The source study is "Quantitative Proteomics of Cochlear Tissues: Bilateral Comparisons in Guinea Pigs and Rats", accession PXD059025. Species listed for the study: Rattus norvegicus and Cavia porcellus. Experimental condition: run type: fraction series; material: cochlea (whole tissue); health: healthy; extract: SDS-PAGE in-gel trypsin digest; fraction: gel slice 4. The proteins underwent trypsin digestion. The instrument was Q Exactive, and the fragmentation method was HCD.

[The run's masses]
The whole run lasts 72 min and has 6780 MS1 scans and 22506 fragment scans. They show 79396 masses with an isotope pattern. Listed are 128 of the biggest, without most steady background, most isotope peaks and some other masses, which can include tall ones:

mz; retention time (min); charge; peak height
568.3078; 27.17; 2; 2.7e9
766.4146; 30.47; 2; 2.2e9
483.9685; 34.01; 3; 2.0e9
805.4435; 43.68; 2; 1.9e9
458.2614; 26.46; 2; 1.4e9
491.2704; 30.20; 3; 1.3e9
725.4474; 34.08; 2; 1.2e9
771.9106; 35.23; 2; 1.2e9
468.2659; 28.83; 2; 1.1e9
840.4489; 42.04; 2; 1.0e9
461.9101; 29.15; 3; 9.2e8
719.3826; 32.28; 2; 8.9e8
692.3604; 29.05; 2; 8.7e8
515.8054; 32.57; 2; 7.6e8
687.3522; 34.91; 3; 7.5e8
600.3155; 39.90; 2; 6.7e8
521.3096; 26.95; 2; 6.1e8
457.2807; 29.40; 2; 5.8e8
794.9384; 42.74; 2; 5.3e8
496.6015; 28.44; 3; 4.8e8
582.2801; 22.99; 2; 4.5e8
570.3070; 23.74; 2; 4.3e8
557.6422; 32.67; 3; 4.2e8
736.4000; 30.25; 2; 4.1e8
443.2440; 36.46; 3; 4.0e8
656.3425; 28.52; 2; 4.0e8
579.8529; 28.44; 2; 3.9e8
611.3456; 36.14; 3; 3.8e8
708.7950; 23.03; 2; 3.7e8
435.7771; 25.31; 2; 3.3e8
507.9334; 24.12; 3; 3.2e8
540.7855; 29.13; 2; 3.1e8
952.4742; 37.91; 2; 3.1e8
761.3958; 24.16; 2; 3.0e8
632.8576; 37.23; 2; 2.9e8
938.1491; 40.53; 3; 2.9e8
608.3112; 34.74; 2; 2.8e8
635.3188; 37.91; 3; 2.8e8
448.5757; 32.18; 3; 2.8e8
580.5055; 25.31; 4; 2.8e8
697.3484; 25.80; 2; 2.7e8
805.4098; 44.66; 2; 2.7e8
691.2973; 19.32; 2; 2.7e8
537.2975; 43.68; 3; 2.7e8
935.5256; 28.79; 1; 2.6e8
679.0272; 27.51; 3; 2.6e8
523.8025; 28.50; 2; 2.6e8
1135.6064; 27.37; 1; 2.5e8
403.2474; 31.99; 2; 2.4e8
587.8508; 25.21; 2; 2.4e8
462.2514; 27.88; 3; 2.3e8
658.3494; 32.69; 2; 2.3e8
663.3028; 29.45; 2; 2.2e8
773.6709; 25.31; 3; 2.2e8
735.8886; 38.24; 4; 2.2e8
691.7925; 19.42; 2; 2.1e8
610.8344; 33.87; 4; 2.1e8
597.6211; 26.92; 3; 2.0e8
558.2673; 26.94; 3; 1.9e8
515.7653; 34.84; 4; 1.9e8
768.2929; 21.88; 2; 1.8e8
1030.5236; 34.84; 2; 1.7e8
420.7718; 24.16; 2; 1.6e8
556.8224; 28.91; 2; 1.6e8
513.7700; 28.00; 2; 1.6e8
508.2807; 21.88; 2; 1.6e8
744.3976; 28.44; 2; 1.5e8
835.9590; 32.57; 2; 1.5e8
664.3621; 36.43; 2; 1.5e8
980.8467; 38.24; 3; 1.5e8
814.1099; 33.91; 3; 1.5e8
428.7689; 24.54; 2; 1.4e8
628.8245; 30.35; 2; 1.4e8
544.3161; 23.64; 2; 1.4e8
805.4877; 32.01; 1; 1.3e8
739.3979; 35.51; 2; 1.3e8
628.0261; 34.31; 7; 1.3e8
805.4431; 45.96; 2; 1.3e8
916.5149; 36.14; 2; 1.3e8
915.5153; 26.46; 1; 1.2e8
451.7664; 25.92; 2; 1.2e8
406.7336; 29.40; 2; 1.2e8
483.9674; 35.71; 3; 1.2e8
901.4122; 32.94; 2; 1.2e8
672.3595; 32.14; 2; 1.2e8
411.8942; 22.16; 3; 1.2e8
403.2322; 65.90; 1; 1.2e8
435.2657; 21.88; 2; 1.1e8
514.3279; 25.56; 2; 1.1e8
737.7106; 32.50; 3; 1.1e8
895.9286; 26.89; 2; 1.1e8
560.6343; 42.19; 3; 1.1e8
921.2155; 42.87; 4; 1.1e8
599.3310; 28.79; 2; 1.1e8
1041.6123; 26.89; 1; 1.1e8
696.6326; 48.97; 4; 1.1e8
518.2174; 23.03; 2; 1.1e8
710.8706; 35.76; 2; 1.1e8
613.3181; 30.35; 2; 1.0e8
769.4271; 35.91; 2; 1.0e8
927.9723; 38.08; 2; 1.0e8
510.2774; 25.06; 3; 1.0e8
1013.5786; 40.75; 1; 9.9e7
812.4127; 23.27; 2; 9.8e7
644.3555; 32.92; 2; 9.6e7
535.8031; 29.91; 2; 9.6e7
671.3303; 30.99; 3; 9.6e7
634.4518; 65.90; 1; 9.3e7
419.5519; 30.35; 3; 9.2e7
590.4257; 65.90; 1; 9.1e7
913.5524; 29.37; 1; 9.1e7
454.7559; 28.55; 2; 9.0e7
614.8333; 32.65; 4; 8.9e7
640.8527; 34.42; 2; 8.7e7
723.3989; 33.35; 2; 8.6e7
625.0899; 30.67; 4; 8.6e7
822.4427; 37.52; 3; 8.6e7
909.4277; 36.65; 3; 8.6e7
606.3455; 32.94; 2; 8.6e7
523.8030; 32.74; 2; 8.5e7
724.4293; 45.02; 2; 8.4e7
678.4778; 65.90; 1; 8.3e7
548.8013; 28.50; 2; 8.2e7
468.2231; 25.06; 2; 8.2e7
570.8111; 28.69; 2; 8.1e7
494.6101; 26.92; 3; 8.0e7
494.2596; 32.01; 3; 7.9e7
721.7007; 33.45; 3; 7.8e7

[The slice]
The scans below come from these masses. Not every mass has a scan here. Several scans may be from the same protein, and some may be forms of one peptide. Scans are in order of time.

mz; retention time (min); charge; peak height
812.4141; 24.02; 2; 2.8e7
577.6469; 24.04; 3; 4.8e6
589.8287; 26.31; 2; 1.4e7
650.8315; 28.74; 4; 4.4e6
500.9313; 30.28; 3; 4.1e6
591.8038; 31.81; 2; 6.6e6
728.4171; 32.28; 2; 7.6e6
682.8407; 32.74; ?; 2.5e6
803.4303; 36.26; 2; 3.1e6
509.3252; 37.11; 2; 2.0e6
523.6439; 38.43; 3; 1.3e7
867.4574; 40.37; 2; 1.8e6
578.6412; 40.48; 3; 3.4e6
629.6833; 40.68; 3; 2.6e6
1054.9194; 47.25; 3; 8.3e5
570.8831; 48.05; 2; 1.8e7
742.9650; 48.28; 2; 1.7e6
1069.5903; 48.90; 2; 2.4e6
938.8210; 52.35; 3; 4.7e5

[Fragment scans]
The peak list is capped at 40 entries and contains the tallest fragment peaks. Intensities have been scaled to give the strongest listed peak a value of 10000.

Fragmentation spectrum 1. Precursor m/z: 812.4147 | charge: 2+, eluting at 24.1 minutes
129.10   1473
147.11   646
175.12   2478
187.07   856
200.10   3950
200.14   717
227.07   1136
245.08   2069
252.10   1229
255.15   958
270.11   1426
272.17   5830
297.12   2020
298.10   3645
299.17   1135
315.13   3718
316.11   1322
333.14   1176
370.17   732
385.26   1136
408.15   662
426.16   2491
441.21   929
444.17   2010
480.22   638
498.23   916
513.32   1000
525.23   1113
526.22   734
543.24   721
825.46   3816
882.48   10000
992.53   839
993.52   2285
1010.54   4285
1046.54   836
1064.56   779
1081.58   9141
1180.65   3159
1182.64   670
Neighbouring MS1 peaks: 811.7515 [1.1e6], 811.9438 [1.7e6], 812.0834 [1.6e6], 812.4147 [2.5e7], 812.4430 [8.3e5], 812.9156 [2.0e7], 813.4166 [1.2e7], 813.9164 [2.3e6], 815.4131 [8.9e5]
Ranking:
1. ESPSPAAM(+15.99)QPVQLPR	0.65
2. something else	0.35
From: Similar to Myb protein P42POP (Predicted) (Mypop, A6J8I7, Rattus norvegicus), if the peptide is right
Ions assigned:
y2: 272.17
y1: 175.12
y3: 385.26
y4: 513.32
y2-NH3: 255.15
b5: 498.23
b5-H2O: 480.22

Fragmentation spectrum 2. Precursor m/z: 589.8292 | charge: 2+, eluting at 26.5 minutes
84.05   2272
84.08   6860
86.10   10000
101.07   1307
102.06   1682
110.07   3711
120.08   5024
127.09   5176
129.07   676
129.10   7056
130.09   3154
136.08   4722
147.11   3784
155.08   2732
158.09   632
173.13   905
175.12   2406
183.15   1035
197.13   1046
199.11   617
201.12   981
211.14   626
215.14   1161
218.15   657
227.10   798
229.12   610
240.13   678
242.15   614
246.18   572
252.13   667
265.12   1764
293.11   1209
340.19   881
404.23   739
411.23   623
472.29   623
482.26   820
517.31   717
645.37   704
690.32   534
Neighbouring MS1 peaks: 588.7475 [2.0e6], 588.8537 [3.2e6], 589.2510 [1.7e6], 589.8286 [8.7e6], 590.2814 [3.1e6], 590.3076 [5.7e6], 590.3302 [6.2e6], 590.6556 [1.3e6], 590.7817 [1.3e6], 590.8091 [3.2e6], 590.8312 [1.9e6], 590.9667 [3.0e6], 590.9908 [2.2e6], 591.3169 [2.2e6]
Ranking:
1. GPPEPIEAAVAK	0.90
From: Lactotransferrin (LTF, H0VHZ5)
Ions assigned:
immonium L/I: 86.10
y1-H2O: 129.10
immonium K-NH3: 84.08
a2: 127.09
y1: 147.11
y1-NH3: 130.09
b2: 155.08
immonium E-H2O: 84.05
immonium E: 102.06
y2-NH3: 201.12
int(EPI): 340.19
int(PIEAA): 482.26
b3: 252.13
y2: 218.15
int(PIEA): 411.23
int(AAV): 242.15

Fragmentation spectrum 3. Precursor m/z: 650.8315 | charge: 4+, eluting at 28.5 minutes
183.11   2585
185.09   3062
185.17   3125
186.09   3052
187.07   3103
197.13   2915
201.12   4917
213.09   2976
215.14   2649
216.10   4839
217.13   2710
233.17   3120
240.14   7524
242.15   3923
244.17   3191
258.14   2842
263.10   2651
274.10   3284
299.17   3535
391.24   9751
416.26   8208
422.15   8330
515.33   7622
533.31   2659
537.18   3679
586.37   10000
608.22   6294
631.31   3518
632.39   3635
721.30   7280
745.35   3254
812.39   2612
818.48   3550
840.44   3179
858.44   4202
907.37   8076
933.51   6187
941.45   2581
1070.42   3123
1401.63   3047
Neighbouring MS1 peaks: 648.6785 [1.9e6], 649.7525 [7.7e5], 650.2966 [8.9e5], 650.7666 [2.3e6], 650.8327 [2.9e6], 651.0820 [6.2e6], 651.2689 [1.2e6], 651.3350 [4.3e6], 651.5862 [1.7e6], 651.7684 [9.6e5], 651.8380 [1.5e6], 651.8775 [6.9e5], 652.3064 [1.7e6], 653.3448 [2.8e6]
Ranking:
1. SQEKPGSDC(+57.02)VNRPPEGYLAVAAVR	0.60
2. something else	0.40
From: Lactotransferrin (LTF, H0VHZ5), if the peptide is right
Ions assigned:
y6: 586.37
y4: 416.26
y5: 515.33
b2: 216.10

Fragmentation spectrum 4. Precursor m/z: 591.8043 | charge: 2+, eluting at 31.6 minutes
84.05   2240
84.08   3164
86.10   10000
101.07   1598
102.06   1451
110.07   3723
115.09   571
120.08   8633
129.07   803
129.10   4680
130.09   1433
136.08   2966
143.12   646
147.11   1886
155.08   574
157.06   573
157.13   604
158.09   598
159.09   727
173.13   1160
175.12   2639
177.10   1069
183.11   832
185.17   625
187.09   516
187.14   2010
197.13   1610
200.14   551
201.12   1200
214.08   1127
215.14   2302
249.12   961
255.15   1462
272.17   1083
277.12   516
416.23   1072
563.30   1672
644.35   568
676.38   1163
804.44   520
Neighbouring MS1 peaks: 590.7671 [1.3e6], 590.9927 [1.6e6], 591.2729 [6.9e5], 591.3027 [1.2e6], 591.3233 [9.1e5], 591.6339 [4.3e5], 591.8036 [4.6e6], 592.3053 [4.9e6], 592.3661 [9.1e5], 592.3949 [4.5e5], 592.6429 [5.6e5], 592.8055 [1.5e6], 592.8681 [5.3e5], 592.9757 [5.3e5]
Ranking:
1. SSGFQLFGSPR	0.99
From: Lactotransferrin (LTF, H0VHZ5)
Ions assigned:
immonium L/I: 86.10
immonium F: 120.08
y1: 175.12
immonium Q-NH3: 84.05
y5: 563.30
immonium Q: 101.07
y2-NH3: 255.15
y6: 676.38
b3-H2O: 214.08
y2: 272.17
y4: 416.23
y1-NH3: 158.09
b2-H2O: 157.06
y7: 804.44

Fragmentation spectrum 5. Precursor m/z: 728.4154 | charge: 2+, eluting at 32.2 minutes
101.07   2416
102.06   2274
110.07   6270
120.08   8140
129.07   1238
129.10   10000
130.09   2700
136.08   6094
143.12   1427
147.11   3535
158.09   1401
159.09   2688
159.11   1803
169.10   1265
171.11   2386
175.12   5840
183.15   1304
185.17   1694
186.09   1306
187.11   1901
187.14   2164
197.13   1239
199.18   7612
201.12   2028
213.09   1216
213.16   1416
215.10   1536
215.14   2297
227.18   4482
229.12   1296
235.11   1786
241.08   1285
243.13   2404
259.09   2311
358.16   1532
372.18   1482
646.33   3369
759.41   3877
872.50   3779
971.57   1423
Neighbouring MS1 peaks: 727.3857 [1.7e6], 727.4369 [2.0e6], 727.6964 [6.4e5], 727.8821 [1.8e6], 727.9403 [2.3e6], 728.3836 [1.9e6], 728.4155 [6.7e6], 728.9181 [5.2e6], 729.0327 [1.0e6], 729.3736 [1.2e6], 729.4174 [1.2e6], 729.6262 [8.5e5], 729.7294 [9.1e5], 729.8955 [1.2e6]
Ranking:
1. LLEEVLLNQQTR	0.99
From: Lactotransferrin (LTF, H0VHZ5)
Ions assigned:
a2: 199.18
y1: 175.12
b2: 227.18
y6: 759.41
y7: 872.50
y5: 646.33
immonium Q: 101.07
immonium E: 102.06
int(EEV): 358.16
int(LEE): 372.18
y8: 971.57
y1-NH3: 158.09

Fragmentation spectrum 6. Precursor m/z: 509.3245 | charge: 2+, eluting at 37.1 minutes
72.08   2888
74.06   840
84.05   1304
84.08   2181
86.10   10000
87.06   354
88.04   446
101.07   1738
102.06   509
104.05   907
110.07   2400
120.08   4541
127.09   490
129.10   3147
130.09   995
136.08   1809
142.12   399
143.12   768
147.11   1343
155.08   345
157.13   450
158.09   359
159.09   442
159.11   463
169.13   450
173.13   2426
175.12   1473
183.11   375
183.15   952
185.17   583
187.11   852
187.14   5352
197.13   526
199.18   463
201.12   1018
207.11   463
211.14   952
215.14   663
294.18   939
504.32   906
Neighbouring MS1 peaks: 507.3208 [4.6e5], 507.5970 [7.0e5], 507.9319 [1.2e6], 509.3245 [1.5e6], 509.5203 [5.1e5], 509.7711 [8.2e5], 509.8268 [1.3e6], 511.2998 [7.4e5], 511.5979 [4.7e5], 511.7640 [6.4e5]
Ranking:
1. TISVLPIFK	0.95
From: NHL repeat-containing protein 2 (NHLRC2, H0VQI6)
Ions assigned:
immonium L/I: 86.10
a2: 187.14
immonium F: 120.08
y1-H2O: 129.10
immonium V: 72.08
int(IS-CO): 173.13
immonium K-NH3: 84.08
y1: 147.11
int(IS): 201.12
y1-NH3: 130.09
int(LP-CO): 183.15
int(LP): 211.14
y2: 294.18
y4: 504.32
int(SV): 187.11
a1: 74.06
b2: 215.14
b2-H2O: 197.13
int(SV-CO): 159.11
int(IS-H2O): 183.11

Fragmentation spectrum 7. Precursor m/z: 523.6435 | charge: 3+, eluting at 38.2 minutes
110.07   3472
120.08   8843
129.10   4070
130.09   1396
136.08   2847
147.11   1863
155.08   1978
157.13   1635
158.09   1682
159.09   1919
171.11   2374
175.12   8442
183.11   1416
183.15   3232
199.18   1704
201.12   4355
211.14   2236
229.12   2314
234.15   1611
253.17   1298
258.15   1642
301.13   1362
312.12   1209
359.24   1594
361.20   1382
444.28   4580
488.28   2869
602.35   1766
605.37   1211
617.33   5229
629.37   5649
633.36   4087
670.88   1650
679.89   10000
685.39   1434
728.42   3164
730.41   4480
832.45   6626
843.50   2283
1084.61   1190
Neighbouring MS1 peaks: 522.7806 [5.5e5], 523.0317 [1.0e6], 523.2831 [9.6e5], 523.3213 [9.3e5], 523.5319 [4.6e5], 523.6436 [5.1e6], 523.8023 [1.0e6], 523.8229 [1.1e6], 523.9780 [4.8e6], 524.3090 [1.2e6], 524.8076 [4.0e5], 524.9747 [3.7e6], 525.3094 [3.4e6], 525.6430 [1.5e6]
Ranking:
1. IPTGVLRPFLNWR	0.99
From: Lactotransferrin (LTF, H0VHZ5)
Ions assigned:
y11++: 679.89
immonium F: 120.08
y1: 175.12
y6: 832.45
y10++: 629.37
a2: 183.15
y12++: 728.42
b2: 211.14
immonium W: 159.09
y1-NH3: 158.09
y11-H2O++: 670.88
int(TGV): 258.15
y2: 361.20
int(NW): 301.13
y8-NH3: 1084.61

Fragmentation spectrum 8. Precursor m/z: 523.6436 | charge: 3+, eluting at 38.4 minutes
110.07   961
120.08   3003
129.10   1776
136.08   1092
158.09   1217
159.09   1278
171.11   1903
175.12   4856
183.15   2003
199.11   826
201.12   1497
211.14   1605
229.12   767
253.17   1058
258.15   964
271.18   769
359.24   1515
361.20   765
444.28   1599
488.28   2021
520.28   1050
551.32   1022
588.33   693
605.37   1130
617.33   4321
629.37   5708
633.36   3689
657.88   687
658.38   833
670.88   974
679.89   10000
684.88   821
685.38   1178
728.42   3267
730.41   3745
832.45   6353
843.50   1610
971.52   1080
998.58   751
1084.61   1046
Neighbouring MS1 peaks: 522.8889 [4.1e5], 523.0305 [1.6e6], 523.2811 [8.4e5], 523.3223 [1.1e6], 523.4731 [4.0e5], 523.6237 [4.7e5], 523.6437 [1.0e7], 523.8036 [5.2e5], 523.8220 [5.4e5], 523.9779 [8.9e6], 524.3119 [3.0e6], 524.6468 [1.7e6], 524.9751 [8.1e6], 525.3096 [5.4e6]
Same precursor as scan 7 and at about the same time. The peaks in common include that scan's b2, y1, y2, y6, y10++, y11++ and y12++.
Ranking:
1. IPTGVLRPFLNWR	0.99
From: Lactotransferrin (LTF, H0VHZ5)
Ions assigned:
y11++: 679.89
y6: 832.45
y10++: 629.37
y1: 175.12
y12++: 728.42
immonium F: 120.08
a2: 183.15
int(PT-CO): 171.11
b2: 211.14
immonium W: 159.09
y1-NH3: 158.09
y7-NH3: 971.52
y8-NH3: 1084.61
y8++: 551.32
y11-H2O++: 670.88
int(TGV): 258.15
int(PT): 199.11
y2: 361.20
y4: 588.33

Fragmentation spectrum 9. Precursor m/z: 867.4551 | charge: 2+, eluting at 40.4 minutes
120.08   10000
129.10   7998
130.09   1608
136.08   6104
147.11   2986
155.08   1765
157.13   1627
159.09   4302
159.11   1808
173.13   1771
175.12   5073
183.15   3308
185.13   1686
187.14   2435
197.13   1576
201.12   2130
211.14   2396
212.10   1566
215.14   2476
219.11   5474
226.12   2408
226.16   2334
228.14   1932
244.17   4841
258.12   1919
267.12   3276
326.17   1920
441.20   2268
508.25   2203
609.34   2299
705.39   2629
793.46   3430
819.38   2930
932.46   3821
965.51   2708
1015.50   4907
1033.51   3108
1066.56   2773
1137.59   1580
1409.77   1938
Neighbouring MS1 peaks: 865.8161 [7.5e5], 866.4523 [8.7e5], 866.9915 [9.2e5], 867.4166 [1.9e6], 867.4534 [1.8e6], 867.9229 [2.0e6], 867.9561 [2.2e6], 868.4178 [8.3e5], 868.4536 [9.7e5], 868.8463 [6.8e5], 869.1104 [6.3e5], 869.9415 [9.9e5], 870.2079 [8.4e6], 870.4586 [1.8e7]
Ranking:
1. SVNGREDLIWEFLR	0.60
2. VAGTESRASRAGESVEK	0.15
3. something else	0.25
From: Lactotransferrin (LTF, H0VHZ5), if the peptide is right
Ions assigned under the best match:
immonium F: 120.08
y1: 175.12
immonium W: 159.09
a2: 159.11
Likely co-fragmented peptide: YMSGGTATGDAISFTVR [z=2] - y7 793.46, y9 965.51, y10 1066.56, y11 1137.59

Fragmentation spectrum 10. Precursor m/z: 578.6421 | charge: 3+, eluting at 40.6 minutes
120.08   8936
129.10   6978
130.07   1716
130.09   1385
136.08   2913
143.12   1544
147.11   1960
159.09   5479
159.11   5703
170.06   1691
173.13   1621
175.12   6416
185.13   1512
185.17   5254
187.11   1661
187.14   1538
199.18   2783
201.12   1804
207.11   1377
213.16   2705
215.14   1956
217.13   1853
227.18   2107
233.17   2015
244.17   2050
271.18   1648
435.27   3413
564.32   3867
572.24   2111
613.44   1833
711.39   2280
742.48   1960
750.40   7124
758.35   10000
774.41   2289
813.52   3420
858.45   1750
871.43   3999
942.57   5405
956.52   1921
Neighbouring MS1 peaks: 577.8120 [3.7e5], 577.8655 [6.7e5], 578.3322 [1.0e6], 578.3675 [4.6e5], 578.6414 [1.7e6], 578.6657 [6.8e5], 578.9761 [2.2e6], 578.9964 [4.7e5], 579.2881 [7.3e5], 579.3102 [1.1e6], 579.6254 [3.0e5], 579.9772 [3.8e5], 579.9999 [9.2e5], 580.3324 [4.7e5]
Ranking:
1. SVNGREDLIWEFLR	0.99
From: Lactotransferrin (LTF, H0VHZ5)
Ions assigned:
b7: 758.35
immonium F: 120.08
y5: 750.40
y1: 175.12
a2: 159.11
immonium W: 159.09
b8: 871.43
y4: 564.32
y3: 435.27
int(LI-CO): 199.18
y12++: 774.41
int(LI): 227.18
b2: 187.11
y2-NH3: 271.18

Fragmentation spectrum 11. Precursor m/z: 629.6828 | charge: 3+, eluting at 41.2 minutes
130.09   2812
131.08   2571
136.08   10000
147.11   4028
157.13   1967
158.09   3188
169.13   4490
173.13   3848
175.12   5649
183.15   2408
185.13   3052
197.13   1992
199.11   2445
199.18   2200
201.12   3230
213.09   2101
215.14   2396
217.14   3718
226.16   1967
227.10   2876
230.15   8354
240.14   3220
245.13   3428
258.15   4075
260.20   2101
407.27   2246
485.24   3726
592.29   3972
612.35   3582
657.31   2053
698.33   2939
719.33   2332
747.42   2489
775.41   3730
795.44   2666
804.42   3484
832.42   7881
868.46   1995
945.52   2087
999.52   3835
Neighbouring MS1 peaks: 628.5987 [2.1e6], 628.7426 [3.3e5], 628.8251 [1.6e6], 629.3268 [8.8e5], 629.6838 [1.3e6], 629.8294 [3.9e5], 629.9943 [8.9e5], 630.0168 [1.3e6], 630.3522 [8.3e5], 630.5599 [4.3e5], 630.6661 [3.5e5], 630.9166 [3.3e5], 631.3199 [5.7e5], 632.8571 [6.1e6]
Ranking:
1. RVDAGLYLGFGYLSSIR	0.90
From: Lactotransferrin (LTF, H0VHZ5)
Ions assigned:
immonium Y: 136.08
y1: 175.12
y9: 999.52
b7: 775.41
b6: 612.35
y1-NH3: 158.09
y7: 795.44
a7: 747.42
b9: 945.52

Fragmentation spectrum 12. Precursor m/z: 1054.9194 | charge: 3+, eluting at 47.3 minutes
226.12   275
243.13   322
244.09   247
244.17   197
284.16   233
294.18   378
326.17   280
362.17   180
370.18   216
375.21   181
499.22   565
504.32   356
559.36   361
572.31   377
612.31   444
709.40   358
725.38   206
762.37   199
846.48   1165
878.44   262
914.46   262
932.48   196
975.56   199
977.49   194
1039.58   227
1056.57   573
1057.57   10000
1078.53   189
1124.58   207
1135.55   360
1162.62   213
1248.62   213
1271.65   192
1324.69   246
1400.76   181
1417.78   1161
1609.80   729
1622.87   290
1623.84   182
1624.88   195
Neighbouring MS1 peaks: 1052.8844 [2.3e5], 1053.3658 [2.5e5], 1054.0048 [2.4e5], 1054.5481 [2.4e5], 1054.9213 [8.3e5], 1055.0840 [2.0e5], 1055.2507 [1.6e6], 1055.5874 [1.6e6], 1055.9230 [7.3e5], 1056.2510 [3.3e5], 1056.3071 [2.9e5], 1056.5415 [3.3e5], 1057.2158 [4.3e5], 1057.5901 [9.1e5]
Ranking:
1. VLTSLDQYLELVGNSLPGTTSKPGSTPIFK	0.60
2. something else	0.40
From: Niban apoptosis regulator 2 (NIBAN2, H0WBG8), if the peptide is right
Ions assigned:
y8: 846.48
y14: 1417.78
y21-H2O++: 1056.57
y2: 294.18
y14++: 709.40
y4: 504.32
b10: 1162.62
y14-NH3: 1400.76

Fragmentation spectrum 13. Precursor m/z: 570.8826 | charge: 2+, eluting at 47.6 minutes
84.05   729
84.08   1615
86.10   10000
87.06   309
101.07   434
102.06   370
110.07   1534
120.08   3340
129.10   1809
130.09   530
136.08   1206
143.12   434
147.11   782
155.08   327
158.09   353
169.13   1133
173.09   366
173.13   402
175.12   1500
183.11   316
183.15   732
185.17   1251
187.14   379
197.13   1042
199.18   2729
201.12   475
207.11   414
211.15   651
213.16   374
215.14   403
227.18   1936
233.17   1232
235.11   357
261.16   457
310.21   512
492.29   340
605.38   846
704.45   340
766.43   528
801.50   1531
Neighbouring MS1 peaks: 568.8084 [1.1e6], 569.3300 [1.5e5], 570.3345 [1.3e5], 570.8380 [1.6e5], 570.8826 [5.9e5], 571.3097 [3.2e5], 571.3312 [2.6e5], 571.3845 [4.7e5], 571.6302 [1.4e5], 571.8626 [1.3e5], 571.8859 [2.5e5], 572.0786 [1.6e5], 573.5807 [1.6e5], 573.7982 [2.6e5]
Ranking:
1. LLLPVLLGFR	0.99
From: Gap junction protein (GJC3, H0VLP6)
Ions assigned:
immonium L/I: 86.10
immonium F: 120.08
a2: 199.18
b2: 227.18
y7: 801.50
y1: 175.12
int(VL-CO): 185.17
int(PV-CO): 169.13
int(PV): 197.13
y5: 605.38
int(LP-CO): 183.15
int(LP): 211.15
int(LPV): 310.21
int(VL): 213.16
y1-NH3: 158.09
y4: 492.29
y6: 704.45

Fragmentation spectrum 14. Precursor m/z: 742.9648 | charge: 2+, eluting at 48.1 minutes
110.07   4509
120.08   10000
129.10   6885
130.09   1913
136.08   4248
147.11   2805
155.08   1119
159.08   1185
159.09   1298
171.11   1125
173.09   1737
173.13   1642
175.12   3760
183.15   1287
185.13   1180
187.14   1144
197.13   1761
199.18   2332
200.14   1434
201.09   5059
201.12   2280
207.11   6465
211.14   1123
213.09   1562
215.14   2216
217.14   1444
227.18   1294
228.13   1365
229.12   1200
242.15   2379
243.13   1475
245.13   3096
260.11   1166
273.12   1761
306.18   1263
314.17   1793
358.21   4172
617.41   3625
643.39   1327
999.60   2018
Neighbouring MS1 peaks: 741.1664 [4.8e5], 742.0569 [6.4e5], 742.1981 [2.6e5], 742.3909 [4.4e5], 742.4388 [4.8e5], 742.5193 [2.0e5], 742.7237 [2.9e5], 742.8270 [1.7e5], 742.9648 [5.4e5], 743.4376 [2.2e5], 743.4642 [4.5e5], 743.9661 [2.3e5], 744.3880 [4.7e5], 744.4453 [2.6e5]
Ranking:
1. EALLQVTIPFLLK	0.90
From: Niban apoptosis regulator 2 (NIBAN2, H0WBG8)
Ions assigned:
immonium F: 120.08
y1-H2O: 129.10
b2: 201.09
int(IPF): 358.21
y5: 617.41
y1: 147.11
y1-NH3: 130.09
b3: 314.17
a2: 173.09

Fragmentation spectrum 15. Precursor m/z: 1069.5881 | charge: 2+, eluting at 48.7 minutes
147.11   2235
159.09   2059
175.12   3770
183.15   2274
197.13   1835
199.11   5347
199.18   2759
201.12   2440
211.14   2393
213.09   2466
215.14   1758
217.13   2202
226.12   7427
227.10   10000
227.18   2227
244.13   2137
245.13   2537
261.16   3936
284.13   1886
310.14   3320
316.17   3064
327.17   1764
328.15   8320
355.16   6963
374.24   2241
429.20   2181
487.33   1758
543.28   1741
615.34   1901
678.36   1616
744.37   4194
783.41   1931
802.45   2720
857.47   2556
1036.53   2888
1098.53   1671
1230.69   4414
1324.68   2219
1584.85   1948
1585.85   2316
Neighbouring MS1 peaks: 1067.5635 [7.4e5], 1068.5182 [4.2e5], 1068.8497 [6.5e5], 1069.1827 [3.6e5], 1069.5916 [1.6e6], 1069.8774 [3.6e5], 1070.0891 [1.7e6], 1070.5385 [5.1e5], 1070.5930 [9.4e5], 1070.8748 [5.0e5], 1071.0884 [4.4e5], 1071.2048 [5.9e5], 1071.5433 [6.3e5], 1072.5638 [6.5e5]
Ranking:
1. ILPETPQEPFALWEILNK	0.90
From: Collagen alpha-1(XIV) chain (COL14A1, A0A286XTG1)
Ions assigned:
int(PET): 328.15
int(PQE): 355.16
y10: 1230.69
int(PFALWE): 744.37
y2: 261.16
int(PET-H2O): 310.14
int(PFA): 316.17
a2: 199.18
y6: 802.45
y13 M+1: 1585.85
y3: 374.24
y1: 147.11
b2: 227.18
y2-NH3: 244.13
immonium W: 159.09
y13: 1584.85
int(TPQ): 327.17
y4: 487.33

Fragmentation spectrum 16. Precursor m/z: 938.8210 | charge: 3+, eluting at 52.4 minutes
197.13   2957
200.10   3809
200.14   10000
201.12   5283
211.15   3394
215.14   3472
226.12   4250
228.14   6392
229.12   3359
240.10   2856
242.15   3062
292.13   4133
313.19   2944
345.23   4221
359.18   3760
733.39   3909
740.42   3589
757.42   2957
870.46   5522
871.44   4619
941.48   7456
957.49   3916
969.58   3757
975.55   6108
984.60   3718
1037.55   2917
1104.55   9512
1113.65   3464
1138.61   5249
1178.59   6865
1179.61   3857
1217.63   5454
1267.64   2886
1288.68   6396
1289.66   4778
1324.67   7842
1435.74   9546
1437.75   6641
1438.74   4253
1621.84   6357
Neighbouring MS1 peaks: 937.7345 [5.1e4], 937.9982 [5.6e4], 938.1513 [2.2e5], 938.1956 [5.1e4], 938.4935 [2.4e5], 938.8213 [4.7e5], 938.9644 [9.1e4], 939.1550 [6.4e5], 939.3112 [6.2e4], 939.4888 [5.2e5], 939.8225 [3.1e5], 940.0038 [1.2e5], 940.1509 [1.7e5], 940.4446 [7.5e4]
Ranking:
1. NLMSLTEYQISVFAIYAHTASEGLR	0.90
From: Collagen alpha-1(XIV) chain (COL14A1, A0A286XTG1)
Ions assigned:
a2: 200.14
y13: 1435.74
y10: 1104.55
y9: 941.48
y12: 1288.68
b2: 228.14
y15: 1621.84
y11: 1217.63
int(SL): 201.12
y3: 345.23
int(YQ): 292.13
y7: 733.39
b3: 359.18
int(LT): 215.14
int(QI): 242.15
int(LT-H2O): 197.13

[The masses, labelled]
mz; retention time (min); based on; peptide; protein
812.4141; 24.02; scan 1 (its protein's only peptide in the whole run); ESPSPAAM(+15.99)QPVQLPR (uncertain); Mypop, if the peptide is right (rests on one peptide)
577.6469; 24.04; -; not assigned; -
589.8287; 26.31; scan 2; GPPEPIEAAVAK; LTF
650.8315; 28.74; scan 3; SQEKPGSDC(+57.02)VNRPPEGYLAVAAVR (uncertain); LTF, if the peptide is right
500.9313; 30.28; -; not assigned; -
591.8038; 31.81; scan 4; SSGFQLFGSPR; LTF
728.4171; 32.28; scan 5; LLEEVLLNQQTR; LTF
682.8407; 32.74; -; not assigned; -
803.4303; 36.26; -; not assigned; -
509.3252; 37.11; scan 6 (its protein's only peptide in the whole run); TISVLPIFK; NHLRC2 (rests on one peptide)
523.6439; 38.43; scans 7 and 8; IPTGVLRPFLNWR; LTF
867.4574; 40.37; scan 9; SVNGREDLIWEFLR (uncertain); LTF, if the peptide is right
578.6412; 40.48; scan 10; SVNGREDLIWEFLR; LTF
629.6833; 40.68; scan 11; RVDAGLYLGFGYLSSIR; LTF
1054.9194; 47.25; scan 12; VLTSLDQYLELVGNSLPGTTSKPGSTPIFK (uncertain); NIBAN2, if the peptide is right
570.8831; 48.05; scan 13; LLLPVLLGFR; GJC3
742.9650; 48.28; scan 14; EALLQVTIPFLLK; NIBAN2
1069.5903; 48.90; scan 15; ILPETPQEPFALWEILNK; COL14A1
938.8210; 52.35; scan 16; NLMSLTEYQISVFAIYAHTASEGLR; COL14A1

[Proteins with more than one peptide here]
- Scans 2, 4, 5, 7, 8, 10 and 11: 6 peptides of Lactotransferrin (LTF, H0VHZ5). These scans cover residues 148-172, 280-293, 304-314, 334-350 and 627-638 of its 712 residues. Scans 3 and 9 may belong here too.
- Scans 15 and 16: 2 peptides of Collagen alpha-1(XIV) chain (COL14A1, A0A286XTG1). These scans cover residues 412-436 and 1295-1312 of its 1800 residues.